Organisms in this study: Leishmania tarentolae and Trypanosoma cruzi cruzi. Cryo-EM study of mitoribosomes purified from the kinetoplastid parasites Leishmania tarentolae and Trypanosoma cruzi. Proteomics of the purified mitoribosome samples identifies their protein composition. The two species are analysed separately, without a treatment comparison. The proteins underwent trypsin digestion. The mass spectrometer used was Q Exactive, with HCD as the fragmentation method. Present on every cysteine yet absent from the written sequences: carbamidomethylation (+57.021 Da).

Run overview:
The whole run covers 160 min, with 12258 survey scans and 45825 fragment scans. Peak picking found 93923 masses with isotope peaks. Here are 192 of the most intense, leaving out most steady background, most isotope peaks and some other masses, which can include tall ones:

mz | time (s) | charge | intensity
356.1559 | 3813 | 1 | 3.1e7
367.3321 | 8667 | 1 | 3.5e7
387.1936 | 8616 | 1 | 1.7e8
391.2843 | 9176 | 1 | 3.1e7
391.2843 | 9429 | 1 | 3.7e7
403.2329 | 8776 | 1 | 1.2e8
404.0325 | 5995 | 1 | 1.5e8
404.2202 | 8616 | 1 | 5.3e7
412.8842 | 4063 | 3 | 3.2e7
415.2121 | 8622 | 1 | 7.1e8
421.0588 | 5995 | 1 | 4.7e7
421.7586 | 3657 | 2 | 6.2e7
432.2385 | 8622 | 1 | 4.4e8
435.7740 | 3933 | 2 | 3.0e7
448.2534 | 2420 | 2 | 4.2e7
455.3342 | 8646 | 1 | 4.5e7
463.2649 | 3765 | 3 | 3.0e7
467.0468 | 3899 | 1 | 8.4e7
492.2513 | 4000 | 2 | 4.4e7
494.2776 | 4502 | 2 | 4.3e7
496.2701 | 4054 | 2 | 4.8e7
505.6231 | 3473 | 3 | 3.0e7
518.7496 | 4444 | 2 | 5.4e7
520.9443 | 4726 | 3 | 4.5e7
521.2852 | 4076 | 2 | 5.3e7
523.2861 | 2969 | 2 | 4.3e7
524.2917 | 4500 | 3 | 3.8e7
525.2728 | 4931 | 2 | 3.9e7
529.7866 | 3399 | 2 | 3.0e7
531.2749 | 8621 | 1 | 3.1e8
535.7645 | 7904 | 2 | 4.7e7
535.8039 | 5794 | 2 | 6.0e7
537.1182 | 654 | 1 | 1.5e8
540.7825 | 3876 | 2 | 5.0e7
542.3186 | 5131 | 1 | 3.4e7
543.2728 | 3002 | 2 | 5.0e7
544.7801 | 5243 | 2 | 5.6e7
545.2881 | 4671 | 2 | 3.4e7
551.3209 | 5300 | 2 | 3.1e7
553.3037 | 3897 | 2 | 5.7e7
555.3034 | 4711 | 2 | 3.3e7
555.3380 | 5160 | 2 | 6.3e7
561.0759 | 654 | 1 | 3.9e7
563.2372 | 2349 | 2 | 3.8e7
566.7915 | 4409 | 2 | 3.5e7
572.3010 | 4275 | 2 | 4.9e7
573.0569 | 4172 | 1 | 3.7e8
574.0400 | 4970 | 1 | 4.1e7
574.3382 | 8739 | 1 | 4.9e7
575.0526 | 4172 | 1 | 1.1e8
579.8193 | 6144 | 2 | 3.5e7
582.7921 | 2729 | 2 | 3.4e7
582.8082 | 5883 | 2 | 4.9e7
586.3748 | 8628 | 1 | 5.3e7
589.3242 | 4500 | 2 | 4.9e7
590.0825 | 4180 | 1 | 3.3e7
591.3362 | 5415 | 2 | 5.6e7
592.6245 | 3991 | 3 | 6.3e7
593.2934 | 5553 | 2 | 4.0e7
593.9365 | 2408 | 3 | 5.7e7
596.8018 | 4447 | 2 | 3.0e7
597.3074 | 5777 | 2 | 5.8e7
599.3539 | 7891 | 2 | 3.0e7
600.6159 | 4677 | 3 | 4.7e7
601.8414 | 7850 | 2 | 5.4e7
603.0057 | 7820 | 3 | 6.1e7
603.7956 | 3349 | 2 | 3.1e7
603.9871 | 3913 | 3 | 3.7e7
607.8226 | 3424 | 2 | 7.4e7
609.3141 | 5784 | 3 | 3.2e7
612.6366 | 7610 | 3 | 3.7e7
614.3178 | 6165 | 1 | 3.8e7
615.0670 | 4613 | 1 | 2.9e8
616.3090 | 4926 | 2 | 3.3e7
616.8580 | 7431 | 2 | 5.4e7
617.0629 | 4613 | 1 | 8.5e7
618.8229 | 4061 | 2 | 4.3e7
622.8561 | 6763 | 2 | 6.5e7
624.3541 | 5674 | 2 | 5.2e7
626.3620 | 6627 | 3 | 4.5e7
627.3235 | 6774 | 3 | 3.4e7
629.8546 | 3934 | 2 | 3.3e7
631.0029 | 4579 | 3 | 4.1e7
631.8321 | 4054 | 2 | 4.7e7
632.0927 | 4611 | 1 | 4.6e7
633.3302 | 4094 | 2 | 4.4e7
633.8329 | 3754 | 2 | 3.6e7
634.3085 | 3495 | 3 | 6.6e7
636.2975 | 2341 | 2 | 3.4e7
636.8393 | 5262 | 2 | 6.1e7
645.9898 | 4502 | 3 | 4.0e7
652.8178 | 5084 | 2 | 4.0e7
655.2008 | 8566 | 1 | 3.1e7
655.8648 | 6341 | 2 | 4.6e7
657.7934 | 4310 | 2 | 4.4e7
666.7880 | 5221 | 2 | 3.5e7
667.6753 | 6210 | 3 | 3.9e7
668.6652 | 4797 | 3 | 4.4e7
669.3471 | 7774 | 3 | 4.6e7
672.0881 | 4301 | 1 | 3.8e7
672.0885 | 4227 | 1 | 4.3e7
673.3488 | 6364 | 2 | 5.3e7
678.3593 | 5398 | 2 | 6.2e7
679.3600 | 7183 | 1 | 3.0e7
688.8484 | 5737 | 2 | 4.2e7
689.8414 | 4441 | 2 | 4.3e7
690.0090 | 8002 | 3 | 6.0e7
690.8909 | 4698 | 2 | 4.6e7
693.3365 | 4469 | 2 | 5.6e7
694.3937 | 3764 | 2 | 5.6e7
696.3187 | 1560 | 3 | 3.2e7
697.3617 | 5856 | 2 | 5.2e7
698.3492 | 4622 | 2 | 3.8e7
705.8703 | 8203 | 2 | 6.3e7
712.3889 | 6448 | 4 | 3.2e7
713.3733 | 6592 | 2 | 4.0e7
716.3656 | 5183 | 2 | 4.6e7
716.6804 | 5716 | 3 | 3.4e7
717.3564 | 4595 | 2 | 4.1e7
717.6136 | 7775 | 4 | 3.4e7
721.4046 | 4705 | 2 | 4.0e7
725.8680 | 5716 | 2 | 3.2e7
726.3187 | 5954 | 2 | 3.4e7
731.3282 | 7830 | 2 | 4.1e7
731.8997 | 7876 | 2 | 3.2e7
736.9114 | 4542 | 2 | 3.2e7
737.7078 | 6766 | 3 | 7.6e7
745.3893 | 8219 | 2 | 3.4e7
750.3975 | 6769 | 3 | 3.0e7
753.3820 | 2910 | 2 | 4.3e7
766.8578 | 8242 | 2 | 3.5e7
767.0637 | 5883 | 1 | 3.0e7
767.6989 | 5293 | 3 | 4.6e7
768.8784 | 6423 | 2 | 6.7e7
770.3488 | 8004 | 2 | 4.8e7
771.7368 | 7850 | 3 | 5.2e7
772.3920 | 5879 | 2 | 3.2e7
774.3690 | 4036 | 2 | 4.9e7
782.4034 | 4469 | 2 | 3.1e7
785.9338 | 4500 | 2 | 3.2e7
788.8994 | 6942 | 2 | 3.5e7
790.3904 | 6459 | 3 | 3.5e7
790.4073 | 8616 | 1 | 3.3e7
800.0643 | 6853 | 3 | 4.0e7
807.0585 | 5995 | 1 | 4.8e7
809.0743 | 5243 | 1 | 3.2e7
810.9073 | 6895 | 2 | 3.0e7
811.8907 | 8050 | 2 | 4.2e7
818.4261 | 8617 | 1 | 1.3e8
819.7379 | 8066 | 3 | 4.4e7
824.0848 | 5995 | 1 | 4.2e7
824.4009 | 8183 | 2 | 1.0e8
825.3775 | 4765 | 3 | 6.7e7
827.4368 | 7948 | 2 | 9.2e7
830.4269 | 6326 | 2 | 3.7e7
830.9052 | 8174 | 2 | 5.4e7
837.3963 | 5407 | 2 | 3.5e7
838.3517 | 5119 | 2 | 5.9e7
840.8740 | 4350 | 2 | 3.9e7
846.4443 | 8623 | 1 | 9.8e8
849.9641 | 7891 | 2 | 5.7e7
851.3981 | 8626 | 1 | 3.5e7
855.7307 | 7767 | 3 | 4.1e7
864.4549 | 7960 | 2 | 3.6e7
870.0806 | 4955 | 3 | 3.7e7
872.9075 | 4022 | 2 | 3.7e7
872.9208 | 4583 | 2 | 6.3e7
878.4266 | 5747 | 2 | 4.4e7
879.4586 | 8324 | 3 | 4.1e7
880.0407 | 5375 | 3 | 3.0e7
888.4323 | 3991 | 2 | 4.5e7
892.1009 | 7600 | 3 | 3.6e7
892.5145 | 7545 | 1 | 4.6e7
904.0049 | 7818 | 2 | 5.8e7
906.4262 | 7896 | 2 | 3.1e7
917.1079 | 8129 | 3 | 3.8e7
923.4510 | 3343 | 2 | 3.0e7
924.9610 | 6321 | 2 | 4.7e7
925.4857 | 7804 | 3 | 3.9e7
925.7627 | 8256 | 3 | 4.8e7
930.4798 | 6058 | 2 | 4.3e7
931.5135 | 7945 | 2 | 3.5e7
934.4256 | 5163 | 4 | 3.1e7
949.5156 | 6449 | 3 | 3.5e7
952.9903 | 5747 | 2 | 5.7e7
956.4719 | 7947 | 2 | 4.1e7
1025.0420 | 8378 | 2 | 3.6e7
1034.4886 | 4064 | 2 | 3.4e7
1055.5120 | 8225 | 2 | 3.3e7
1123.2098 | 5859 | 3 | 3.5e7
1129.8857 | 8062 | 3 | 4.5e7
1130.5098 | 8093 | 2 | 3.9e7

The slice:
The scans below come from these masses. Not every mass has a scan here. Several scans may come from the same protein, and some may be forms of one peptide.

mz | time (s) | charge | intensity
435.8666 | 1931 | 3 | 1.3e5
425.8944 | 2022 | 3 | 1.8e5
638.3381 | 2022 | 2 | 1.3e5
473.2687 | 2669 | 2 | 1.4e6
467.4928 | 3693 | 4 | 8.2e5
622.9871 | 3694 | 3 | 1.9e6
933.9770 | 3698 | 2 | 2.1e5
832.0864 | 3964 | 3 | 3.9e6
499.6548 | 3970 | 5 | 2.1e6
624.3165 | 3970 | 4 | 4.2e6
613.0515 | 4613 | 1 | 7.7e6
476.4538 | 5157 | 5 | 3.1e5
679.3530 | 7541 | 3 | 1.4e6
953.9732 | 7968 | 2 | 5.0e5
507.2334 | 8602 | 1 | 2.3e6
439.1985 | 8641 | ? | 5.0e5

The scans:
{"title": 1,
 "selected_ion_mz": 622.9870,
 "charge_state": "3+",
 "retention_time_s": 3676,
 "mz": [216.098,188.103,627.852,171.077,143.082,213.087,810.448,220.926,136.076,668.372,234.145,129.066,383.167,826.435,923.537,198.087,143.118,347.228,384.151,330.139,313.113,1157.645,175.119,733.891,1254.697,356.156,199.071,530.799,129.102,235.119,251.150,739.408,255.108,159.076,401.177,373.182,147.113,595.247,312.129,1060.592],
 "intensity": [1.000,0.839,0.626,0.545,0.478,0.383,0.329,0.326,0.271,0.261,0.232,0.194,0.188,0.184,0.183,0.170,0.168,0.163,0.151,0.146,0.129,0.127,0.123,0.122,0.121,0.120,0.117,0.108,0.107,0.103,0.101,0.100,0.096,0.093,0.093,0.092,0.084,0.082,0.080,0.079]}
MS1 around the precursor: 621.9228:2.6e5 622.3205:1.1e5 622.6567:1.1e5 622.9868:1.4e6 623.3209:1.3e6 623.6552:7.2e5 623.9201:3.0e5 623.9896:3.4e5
Putative peptide: NTGGAPDPPHIAAPSHLSK, firm
Annotation:
| m/z | ion |
|---|---|
| 129.066 | internal GA |
| 129.102 | y(1)-H2O |
| 143.082 | internal AA |
| 147.113 | y(1) |
| 159.076 | internal TG |
| 188.103 | a(2) |
| 198.087 | b(2)-H2O |
| 199.071 | b(2)-NH3 |
| 213.087 | internal PD |
| 216.098 | b(2) |
| 234.145 | y(2) |
| 235.119 | internal PH |
| 251.150 | internal HI |
| 255.108 | b(3)-H2O |
| 312.129 | b(4)-H2O |
| 313.113 | b(4)-NH3 |
| 330.139 | b(4) |
| 347.228 | y(3) |
| 373.182 | a(5) |
| 383.167 | b(5)-H2O |
| 384.151 | b(5)-NH3 |
| 401.177 | b(5) |
| 530.799 | y(10)++ |
| 595.247 | b(7)-H2O |
| 627.852 | y(12)++ |
| 668.372 | y(6) |
| 733.891 | y(14)++ |
| 739.408 | y(7) |
| 810.448 | y(8) |
| 826.435 | y(17)++ |
| 923.537 | y(9) |
| 1060.592 | y(10) |
| 1157.645 | y(11) |
| 1254.697 | y(12) |

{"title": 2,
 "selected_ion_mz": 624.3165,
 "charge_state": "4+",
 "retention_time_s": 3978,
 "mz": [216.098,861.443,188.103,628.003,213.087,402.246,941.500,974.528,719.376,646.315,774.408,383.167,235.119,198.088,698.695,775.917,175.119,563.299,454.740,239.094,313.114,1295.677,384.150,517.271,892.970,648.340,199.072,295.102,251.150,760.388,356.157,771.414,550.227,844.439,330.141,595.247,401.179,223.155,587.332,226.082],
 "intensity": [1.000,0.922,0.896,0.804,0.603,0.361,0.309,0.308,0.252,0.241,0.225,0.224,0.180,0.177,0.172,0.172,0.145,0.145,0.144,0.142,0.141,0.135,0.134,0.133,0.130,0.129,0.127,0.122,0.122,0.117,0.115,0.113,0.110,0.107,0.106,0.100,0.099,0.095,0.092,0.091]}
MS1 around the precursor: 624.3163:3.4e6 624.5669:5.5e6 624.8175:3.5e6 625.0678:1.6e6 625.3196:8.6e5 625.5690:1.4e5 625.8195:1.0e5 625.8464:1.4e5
Compared with scan 1, the neutral mass is about 627.30 Da heavier. Shared peaks include scan 1's b(2), b(4) and b(5). Shifted by that mass, divided by the ion's charge: scan 1's y(1) to 774.408 (y(6) here), y(2) to 861.443 (y(7) here), y(3) to 974.528 (y(8) here), y(6) to 1295.677 (y(11) here), y(10)++ to 844.439 (y(15)++ here).
Putative peptide: NTGGAPDPPHIAAPSHLSKEDVQR, firm
Annotation:
| m/z | ion |
|---|---|
| 175.119 | y(1) |
| 188.103 | a(2) |
| 198.088 | b(2)-H2O |
| 199.072 | b(2)-NH3 |
| 213.087 | internal PD |
| 216.098 | b(2) |
| 223.155 | internal HI-CO |
| 235.119 | internal PH |
| 251.150 | internal HI |
| 313.114 | b(4)-NH3 |
| 330.141 | b(4) |
| 383.167 | b(5)-H2O |
| 384.150 | b(5)-NH3 |
| 401.179 | b(5) |
| 402.246 | y(3) |
| 517.271 | y(4) |
| 563.299 | y(15)+++ |
| 587.332 | internal PPHIAA |
| 595.247 | b(7)-H2O |
| 628.003 | y(17)+++ |
| 646.315 | y(5) |
| 648.340 | y(11)++ |
| 698.695 | y(19)+++ |
| 719.376 | y(13)++ |
| 760.388 | y(22)+++ |
| 774.408 | y(6) |
| 775.917 | y(14)++ |
| 844.439 | y(15)++ |
| 861.443 | y(7) |
| 892.970 | y(16)++ |
| 941.500 | y(17)++ |
| 974.528 | y(8) |
| 1295.677 | y(11) |

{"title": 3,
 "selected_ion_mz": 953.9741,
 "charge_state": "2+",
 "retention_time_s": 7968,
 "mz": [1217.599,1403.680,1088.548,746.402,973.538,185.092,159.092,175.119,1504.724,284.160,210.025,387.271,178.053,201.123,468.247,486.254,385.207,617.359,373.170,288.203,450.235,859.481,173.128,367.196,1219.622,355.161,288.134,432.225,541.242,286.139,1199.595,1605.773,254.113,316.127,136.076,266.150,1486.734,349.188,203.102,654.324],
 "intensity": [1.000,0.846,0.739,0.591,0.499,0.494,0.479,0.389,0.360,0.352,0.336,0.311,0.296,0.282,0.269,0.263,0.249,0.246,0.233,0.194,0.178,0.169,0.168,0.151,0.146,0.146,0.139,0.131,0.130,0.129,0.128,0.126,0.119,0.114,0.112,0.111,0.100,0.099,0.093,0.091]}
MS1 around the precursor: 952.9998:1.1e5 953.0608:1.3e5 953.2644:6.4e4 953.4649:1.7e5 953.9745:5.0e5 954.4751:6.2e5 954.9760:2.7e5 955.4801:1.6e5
Putative peptide: LSTTTWEDNIETEVLR, firm
Annotation:
| m/z | ion |
|---|---|
| 159.092 | Imm-W |
| 173.128 | a(2) |
| 175.119 | y(1) |
| 185.092 | internal TT-H2O |
| 201.123 | b(2) |
| 203.102 | internal TT |
| 284.160 | b(3)-H2O |
| 288.134 | internal TW |
| 288.203 | y(2) |
| 316.127 | internal WE |
| 385.207 | b(4)-H2O |
| 387.271 | y(3) |
| 486.254 | b(5)-H2O |
| 617.359 | y(5) |
| 746.402 | y(6) |
| 859.481 | y(7) |
| 973.538 | y(8) |
| 1088.548 | y(9) |
| 1199.595 | y(10)-H2O |
| 1217.599 | y(10) |
| 1403.680 | y(11) |
| 1504.724 | y(12) |
| 1605.773 | y(13) |

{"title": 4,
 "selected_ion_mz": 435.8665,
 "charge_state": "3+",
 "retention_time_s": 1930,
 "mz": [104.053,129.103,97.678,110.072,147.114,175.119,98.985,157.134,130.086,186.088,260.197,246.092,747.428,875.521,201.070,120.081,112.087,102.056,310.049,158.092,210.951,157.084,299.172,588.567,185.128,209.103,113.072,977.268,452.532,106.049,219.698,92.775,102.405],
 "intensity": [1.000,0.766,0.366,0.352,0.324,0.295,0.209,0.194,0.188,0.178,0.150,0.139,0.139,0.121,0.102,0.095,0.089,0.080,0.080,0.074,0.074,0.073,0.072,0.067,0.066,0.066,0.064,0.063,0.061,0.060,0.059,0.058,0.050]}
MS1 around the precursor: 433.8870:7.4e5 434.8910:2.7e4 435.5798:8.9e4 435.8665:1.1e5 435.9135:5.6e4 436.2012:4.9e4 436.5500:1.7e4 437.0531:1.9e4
Putative peptide: unassigned

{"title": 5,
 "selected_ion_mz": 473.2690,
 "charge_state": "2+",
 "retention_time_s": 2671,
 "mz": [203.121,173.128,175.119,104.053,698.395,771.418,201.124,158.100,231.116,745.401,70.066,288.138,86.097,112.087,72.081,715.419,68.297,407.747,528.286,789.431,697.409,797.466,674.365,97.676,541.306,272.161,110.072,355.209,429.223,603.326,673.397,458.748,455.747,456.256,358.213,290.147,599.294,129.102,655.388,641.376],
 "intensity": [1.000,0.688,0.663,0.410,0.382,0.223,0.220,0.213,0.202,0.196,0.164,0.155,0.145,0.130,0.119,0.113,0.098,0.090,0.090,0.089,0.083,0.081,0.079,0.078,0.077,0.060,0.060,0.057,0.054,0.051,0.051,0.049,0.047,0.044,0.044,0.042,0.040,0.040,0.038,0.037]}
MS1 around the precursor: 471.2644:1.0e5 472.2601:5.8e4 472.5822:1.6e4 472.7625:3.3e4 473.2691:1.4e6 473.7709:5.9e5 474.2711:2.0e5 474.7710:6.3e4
Putative peptide: MVGLVRDR, firm
Annotation:
| m/z | ion |
|---|---|
| 72.081 | Imm-V |
| 86.097 | Imm-L/I |
| 104.053 | Imm-M |
| 112.087 | Imm-R-NH3 |
| 175.119 | y(1) |
| 203.121 | a(2) |
| 231.116 | b(2) |
| 288.138 | b(3) |
| 290.147 | y(2) |
| 358.213 | y(6)++ |
| 407.747 | y(7)++ |
| 429.223 | y(3)-NH3 |
| 528.286 | y(4)-NH3 |
| 641.376 | y(5)-NH3 |
| 697.409 | y(6)-H2O |
| 698.395 | y(6)-NH3 |
| 715.419 | y(6) |
| 771.418 | b(7) |
| 797.466 | y(7)-NH3 |
Apparently also in the isolation window: SLAAFTHAK (2+), giving b(2) 201.124, b(3) 272.161, y(3) 355.209, y(4) 456.256, y(5) 603.326, y(6) 674.365, y(7) 745.401

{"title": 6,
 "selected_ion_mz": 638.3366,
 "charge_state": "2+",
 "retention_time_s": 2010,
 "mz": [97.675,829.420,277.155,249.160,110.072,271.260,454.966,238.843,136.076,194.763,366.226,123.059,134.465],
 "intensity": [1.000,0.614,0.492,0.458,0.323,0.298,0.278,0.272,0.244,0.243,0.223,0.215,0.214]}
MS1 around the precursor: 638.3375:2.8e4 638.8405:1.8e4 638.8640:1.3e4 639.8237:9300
Putative peptide: IYVAPGKEQDR, tentative
Annotation:
| m/z | ion |
|---|---|
| 136.076 | Imm-Y |
| 249.160 | a(2) |
| 277.155 | b(2) |
| 829.420 | y(7) |

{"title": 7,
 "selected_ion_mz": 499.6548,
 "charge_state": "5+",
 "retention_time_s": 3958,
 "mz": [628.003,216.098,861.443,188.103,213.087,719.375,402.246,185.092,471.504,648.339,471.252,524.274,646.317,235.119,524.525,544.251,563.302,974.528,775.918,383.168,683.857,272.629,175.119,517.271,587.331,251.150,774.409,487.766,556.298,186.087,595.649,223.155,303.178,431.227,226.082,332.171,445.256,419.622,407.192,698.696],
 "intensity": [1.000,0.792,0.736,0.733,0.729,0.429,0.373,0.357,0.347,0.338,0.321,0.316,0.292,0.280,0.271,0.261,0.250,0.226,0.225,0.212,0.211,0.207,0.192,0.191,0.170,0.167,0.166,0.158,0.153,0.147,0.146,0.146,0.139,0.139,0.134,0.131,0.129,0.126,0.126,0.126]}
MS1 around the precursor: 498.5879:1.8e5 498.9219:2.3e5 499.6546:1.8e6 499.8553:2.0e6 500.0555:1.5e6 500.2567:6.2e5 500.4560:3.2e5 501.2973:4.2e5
The same neutral mass as scan 2, at another charge and at about the same time. The peaks in common include that scan's y(7), y(8), y(11)++, y(13)++, y(14)++, y(15)+++, y(17)+++ and y(19)+++.
Putative peptide: NTGGAPDPPHIAAPSHLSKEDVQR, firm
Annotation:
| m/z | ion |
|---|---|
| 175.119 | y(1) |
| 185.092 | internal PS |
| 186.087 | internal GGA |
| 188.103 | a(2) |
| 213.087 | internal PD |
| 216.098 | b(2) |
| 223.155 | internal HI-CO |
| 235.119 | internal PH |
| 251.150 | internal HI |
| 303.178 | y(2) |
| 332.171 | internal PPH |
| 383.168 | b(5)-H2O |
| 402.246 | y(3) |
| 407.192 | internal PDPP |
| 431.227 | y(7)++ |
| 445.256 | internal PPHI |
| 487.766 | y(8)++ |
| 517.271 | y(4) |
| 544.251 | internal PDPPH |
| 556.298 | y(9)++ |
| 563.302 | y(15)+++ |
| 587.331 | internal PPHIAA |
| 595.649 | y(16)+++ |
| 628.003 | y(17)+++ |
| 646.317 | y(5) |
| 648.339 | y(11)++ |
| 683.857 | y(12)++ |
| 698.696 | y(19)+++ |
| 719.375 | y(13)++ |
| 774.409 | y(6) |
| 775.918 | y(14)++ |
| 861.443 | y(7) |
| 974.528 | y(8) |

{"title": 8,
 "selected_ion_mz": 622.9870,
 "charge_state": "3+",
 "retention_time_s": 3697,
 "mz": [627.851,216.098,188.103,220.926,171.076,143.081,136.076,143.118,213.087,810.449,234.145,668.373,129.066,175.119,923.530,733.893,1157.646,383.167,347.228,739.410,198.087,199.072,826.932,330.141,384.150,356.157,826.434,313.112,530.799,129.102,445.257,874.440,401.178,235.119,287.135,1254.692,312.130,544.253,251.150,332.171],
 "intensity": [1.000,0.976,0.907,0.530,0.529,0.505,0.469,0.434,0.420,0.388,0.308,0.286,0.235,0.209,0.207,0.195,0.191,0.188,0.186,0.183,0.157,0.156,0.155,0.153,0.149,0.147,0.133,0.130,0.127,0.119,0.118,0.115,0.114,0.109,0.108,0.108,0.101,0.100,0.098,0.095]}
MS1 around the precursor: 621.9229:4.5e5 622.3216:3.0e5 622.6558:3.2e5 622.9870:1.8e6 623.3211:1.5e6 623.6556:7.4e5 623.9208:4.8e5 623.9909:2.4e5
The same precursor as scan 1 and at about the same time. The peaks in common include that scan's y(8), y(9), y(10)++, y(11), y(12), y(12)++, y(14)++ and y(17)++.
Putative peptide: NTGGAPDPPHIAAPSHLSK, firm
Annotation:
| m/z | ion |
|---|---|
| 129.066 | internal GA |
| 129.102 | y(1)-H2O |
| 143.081 | internal AA |
| 188.103 | a(2) |
| 198.087 | b(2)-H2O |
| 199.072 | b(2)-NH3 |
| 213.087 | internal PD |
| 216.098 | b(2) |
| 234.145 | y(2) |
| 235.119 | internal PH |
| 251.150 | internal HI |
| 287.135 | internal TGGA |
| 312.130 | b(4)-H2O |
| 313.112 | b(4)-NH3 |
| 330.141 | b(4) |
| 332.171 | internal PPH |
| 347.228 | y(3) |
| 383.167 | b(5)-H2O |
| 384.150 | b(5)-NH3 |
| 401.178 | b(5) |
| 445.257 | internal PPHI |
| 530.799 | y(10)++ |
| 544.253 | internal PDPPH |
| 627.851 | y(12)++ |
| 668.373 | y(6) |
| 733.893 | y(14)++ |
| 739.410 | y(7) |
| 810.449 | y(8) |
| 826.434 | y(17)++ |
| 826.932 | y(17)++ isotope |
| 923.530 | y(9) |
| 1157.646 | y(11) |
| 1254.692 | y(12) |

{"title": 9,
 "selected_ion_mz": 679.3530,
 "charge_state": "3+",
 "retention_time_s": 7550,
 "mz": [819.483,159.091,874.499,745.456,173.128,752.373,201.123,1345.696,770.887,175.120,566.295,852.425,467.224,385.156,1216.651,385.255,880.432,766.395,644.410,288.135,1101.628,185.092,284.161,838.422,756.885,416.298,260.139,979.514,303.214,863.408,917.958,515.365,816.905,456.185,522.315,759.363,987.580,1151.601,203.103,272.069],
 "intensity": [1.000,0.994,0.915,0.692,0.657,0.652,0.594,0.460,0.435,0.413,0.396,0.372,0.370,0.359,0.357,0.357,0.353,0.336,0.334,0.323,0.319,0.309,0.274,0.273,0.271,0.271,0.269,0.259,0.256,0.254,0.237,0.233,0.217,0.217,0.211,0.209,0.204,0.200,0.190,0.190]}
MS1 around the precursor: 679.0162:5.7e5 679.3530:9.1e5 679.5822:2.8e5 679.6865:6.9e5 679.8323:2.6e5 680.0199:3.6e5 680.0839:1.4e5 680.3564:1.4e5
Putative peptide: LSTTTWEDNIETEVLRK as its M+1 isotope, firm
Annotation:
| m/z | ion |
|---|---|
| 159.091 | Imm-W |
| 173.128 | a(2) |
| 185.092 | internal TT-H2O |
| 201.123 | b(2) |
| 203.103 | internal TT |
| 260.139 | internal TW-CO |
| 284.161 | b(3)-H2O |
| 288.135 | internal TW |
| 303.214 | y(2) |
| 416.298 | y(3) |
| 515.365 | y(4) |
| 644.410 | y(5) |
| 745.456 | y(6) |
| 766.395 | y(12)++ |
| 874.499 | y(7) |
| 917.958 | y(15)++ |
| 987.580 | y(8) |
| 1101.628 | y(9) |
| 1216.651 | y(10) |
| 1345.696 | y(11) |

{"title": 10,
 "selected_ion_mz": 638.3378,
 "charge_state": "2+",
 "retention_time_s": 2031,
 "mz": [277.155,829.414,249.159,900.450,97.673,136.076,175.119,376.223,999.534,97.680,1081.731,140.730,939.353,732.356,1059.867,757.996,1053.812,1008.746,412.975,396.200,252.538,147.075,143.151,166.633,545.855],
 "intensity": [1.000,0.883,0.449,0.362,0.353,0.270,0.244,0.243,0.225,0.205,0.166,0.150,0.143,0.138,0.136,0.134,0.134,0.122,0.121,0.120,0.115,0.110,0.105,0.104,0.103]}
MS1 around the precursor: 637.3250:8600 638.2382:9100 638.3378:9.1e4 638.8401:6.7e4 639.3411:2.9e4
Putative peptide: IYVAPGKEQDR, firm
Annotation:
| m/z | ion |
|---|---|
| 136.076 | Imm-Y |
| 175.119 | y(1) |
| 249.159 | a(2) |
| 277.155 | b(2) |
| 376.223 | b(3) |
| 732.356 | y(6) |
| 829.414 | y(7) |
| 900.450 | y(8) |
| 999.534 | y(9) |

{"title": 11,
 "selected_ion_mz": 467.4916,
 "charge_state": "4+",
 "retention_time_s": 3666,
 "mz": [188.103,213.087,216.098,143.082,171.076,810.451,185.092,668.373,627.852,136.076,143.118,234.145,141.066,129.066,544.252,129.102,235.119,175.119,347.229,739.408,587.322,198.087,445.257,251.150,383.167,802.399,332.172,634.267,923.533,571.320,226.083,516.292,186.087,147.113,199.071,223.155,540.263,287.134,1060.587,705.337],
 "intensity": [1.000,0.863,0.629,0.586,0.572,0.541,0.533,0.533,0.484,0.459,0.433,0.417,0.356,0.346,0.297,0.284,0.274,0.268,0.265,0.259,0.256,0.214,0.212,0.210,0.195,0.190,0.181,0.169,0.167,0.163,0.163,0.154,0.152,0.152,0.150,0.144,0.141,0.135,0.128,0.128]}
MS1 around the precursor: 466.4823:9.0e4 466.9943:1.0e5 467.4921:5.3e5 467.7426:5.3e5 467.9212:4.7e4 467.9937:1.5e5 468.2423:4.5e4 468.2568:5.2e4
Same neutral mass as scan 1, in a different charge state and at about the same time. The peaks in common include that scan's y(2), y(3), y(6), y(7), y(8), y(9), y(10) and y(12)++.
Putative peptide: NTGGAPDPPHIAAPSHLSK, firm
Annotation:
| m/z | ion |
|---|---|
| 129.066 | internal GA |
| 129.102 | y(1)-H2O |
| 143.082 | internal AA |
| 147.113 | y(1) |
| 185.092 | internal PS |
| 186.087 | internal GGA |
| 188.103 | a(2) |
| 198.087 | b(2)-H2O |
| 199.071 | b(2)-NH3 |
| 213.087 | internal PD |
| 216.098 | b(2) |
| 223.155 | internal HI-CO |
| 234.145 | y(2) |
| 235.119 | internal PH |
| 251.150 | internal HI |
| 287.134 | internal TGGA |
| 332.172 | internal PPH |
| 347.229 | y(3) |
| 383.167 | b(5)-H2O |
| 445.257 | internal PPHI |
| 516.292 | internal PPHIA |
| 544.252 | internal PDPPH |
| 571.320 | y(5) |
| 627.852 | y(12)++ |
| 668.373 | y(6) |
| 739.408 | y(7) |
| 810.451 | y(8) |
| 923.533 | y(9) |
| 1060.587 | y(10) |

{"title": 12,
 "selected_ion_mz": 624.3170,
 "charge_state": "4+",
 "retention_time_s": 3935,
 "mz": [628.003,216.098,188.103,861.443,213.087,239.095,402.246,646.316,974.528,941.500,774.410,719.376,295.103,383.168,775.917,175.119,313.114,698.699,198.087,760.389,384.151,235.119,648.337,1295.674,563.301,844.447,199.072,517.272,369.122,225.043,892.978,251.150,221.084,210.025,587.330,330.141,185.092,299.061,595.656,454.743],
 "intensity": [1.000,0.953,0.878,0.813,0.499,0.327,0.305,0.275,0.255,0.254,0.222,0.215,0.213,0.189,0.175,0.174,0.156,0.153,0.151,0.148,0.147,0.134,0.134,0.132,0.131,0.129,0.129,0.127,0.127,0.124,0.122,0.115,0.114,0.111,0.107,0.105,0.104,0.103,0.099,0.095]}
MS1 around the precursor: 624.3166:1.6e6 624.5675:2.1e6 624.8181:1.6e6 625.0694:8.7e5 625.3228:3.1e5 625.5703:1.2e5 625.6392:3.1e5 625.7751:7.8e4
The same neutral mass as scan 7, in a different charge state and at about the same time. Recurring here: that scan's y(8), y(11)++, y(13)++, y(14)++, y(15)+++, y(16)+++, y(17)+++ and y(19)+++.
Putative peptide: NTGGAPDPPHIAAPSHLSKEDVQR, firm
Annotation:
| m/z | ion |
|---|---|
| 175.119 | y(1) |
| 185.092 | internal PS |
| 188.103 | a(2) |
| 198.087 | b(2)-H2O |
| 199.072 | b(2)-NH3 |
| 213.087 | internal PD |
| 216.098 | b(2) |
| 235.119 | internal PH |
| 251.150 | internal HI |
| 313.114 | b(4)-NH3 |
| 330.141 | b(4) |
| 383.168 | b(5)-H2O |
| 384.151 | b(5)-NH3 |
| 402.246 | y(3) |
| 517.272 | y(4) |
| 563.301 | y(15)+++ |
| 587.330 | internal PPHIAA |
| 595.656 | y(16)+++ |
| 628.003 | y(17)+++ |
| 646.316 | y(5) |
| 648.337 | y(11)++ |
| 698.699 | y(19)+++ |
| 719.376 | y(13)++ |
| 760.389 | y(22)+++ |
| 774.410 | y(6) |
| 775.917 | y(14)++ |
| 844.447 | y(15)++ |
| 861.443 | y(7) |
| 892.978 | y(16)++ |
| 941.500 | y(17)++ |
| 974.528 | y(8) |
| 1295.674 | y(11) |

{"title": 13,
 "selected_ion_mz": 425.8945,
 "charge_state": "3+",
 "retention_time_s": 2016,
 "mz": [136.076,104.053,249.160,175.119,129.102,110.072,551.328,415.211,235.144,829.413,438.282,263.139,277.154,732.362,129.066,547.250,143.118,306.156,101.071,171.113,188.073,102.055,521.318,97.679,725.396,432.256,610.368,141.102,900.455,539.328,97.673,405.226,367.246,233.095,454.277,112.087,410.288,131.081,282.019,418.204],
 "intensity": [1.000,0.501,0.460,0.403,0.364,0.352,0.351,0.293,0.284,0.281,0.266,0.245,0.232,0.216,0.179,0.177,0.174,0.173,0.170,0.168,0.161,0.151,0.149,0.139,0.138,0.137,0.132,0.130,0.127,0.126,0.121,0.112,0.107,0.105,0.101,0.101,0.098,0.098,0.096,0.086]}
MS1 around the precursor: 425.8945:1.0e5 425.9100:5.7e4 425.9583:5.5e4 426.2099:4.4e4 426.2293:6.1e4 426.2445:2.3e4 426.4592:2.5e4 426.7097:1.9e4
The same neutral mass as scan 10, at another charge and at about the same time. Recurring here: scan 10's b(2), y(1), y(6), y(7) and y(8).
Putative peptide: IYVAPGKEQDR, firm
Annotation:
| m/z | ion |
|---|---|
| 101.071 | Imm-Q |
| 102.055 | Imm-E |
| 112.087 | Imm-R-NH3 |
| 136.076 | Imm-Y |
| 175.119 | y(1) |
| 249.160 | a(2) |
| 277.154 | b(2) |
| 415.211 | y(7)++ |
| 418.204 | y(3) |
| 547.250 | y(4) |
| 732.362 | y(6) |
| 829.413 | y(7) |
| 900.455 | y(8) |
Apparently also in the isolation window: RPLATADPAHVK (3+), giving b(3) 367.246, b(4) 438.282, y(4) 454.277, b(5) 539.328, y(5) 551.328, b(6) 610.368, b(7) 725.396

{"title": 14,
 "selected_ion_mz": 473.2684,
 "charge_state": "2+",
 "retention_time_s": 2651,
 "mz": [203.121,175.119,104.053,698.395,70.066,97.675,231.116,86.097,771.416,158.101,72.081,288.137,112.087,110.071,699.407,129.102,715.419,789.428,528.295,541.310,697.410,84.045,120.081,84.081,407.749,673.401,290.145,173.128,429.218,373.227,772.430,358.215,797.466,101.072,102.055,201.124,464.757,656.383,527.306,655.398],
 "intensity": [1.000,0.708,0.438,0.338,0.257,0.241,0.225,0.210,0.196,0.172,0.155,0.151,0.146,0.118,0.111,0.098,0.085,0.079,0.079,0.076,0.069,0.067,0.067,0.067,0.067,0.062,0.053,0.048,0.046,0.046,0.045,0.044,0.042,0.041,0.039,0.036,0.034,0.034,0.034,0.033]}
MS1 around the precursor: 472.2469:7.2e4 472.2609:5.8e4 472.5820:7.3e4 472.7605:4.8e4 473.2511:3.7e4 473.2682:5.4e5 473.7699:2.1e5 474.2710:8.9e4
The same precursor as scan 5 and at about the same time. Recurring here: scan 5's b(2), b(3), b(7), y(1), y(2), y(6), y(6)++ and y(7)++.
Putative peptide: MVGLVRDR, good
Annotation:
| m/z | ion |
|---|---|
| 72.081 | Imm-V |
| 86.097 | Imm-L/I |
| 104.053 | Imm-M |
| 112.087 | Imm-R-NH3 |
| 175.119 | y(1) |
| 203.121 | a(2) |
| 231.116 | b(2) |
| 288.137 | b(3) |
| 290.145 | y(2) |
| 358.215 | y(6)++ |
| 407.749 | y(7)++ |
| 429.218 | y(3)-NH3 |
| 464.757 | prec-NH3++ |
| 527.306 | y(4)-H2O |
| 528.295 | y(4)-NH3 |
| 656.383 | b(6) |
| 697.410 | y(6)-H2O |
| 698.395 | y(6)-NH3 |
| 715.419 | y(6) |
| 771.416 | b(7) |
| 797.466 | y(7)-NH3 |

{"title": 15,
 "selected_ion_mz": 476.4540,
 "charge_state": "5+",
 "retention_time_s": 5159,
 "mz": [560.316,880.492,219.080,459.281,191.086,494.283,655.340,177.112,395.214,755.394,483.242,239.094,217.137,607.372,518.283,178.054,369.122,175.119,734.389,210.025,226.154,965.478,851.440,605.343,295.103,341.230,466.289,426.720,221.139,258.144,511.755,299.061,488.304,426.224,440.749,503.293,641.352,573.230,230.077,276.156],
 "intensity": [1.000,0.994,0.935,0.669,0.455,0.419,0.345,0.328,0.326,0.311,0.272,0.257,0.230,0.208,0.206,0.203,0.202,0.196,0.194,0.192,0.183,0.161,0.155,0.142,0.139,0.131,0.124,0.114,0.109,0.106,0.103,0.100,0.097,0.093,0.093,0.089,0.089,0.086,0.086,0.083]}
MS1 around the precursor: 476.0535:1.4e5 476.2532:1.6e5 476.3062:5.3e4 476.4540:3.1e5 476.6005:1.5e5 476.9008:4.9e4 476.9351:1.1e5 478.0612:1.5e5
Putative peptide: none found

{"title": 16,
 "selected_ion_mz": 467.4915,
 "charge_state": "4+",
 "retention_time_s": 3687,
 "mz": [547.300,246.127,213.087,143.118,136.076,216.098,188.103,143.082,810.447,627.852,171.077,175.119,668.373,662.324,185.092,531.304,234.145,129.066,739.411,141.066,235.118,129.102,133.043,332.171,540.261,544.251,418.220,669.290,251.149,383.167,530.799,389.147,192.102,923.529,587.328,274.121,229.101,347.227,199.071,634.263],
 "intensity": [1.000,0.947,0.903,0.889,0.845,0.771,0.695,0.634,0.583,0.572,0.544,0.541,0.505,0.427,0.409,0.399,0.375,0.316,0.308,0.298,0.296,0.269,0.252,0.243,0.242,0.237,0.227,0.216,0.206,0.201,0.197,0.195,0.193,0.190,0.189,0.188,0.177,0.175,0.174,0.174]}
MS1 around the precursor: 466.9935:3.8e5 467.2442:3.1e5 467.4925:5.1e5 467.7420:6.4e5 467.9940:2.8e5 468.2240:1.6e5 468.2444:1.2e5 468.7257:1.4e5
Same precursor as scan 11 and at about the same time. The peaks in common include scan 11's b(2), y(2), y(3), y(6), y(7), y(8), y(9) and y(12)++.
Putative peptide: NTGGAPDPPHIAAPSHLSK, firm
Annotation:
| m/z | ion |
|---|---|
| 129.102 | y(1)-H2O |
| 188.103 | a(2) |
| 199.071 | b(2)-NH3 |
| 216.098 | b(2) |
| 234.145 | y(2) |
| 332.171 | internal PPH |
| 347.227 | y(3) |
| 383.167 | b(5)-H2O |
| 530.799 | y(10)++ |
| 544.251 | internal PDPPH |
| 587.328 | internal PPHIAA |
| 627.852 | y(12)++ |
| 668.373 | y(6) |
| 739.411 | y(7) |
| 810.447 | y(8) |
| 923.529 | y(9) |

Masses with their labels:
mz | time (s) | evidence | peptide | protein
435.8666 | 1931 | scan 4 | unlabelled | -
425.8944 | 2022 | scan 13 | IYVAPGKEQDR | Uncharacterized protein (A0A640L1X1)
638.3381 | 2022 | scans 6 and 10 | IYVAPGKEQDR | Uncharacterized protein (A0A640L1X1)
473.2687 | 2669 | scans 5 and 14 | MVGLVRDR | Uncharacterized protein (A0A640KF08)
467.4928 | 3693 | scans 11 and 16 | NTGGAPDPPHIAAPSHLSK | Uncharacterized protein (A0A640KF08)
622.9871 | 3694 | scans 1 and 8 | NTGGAPDPPHIAAPSHLSK | Uncharacterized protein (A0A640KF08)
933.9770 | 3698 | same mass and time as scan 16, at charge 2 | NTGGAPDPPHIAAPSHLSK | Uncharacterized protein (A0A640KF08)
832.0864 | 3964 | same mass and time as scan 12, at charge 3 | NTGGAPDPPHIAAPSHLSKEDVQR | Uncharacterized protein (A0A640KF08)
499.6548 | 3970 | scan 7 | NTGGAPDPPHIAAPSHLSKEDVQR | Uncharacterized protein (A0A640KF08)
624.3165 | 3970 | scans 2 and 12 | NTGGAPDPPHIAAPSHLSKEDVQR | Uncharacterized protein (A0A640KF08)
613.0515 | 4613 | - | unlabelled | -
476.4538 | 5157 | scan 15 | unlabelled | -
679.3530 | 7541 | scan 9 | LSTTTWEDNIETEVLRK as its M+1 isotope | Uncharacterized protein (A0A640L1X1)
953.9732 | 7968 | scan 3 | LSTTTWEDNIETEVLR | Uncharacterized protein (A0A640L1X1)
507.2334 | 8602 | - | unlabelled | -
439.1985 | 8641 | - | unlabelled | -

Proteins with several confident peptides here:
- Scans 1, 2, 5, 7, 8, 11, 12, 14 and 16: 3 peptides of Uncharacterized protein (LtaPh_1708400, A0A640KF08). These scans cover residues 757-788 of its 807 residues.
- Scans 3, 9, 10 and 13: 3 peptides of Uncharacterized protein (LtaPh_3670100, A0A640L1X1). These scans cover residues 141-151 and 225-241 of its 258 residues. Scan 6 may belong here too.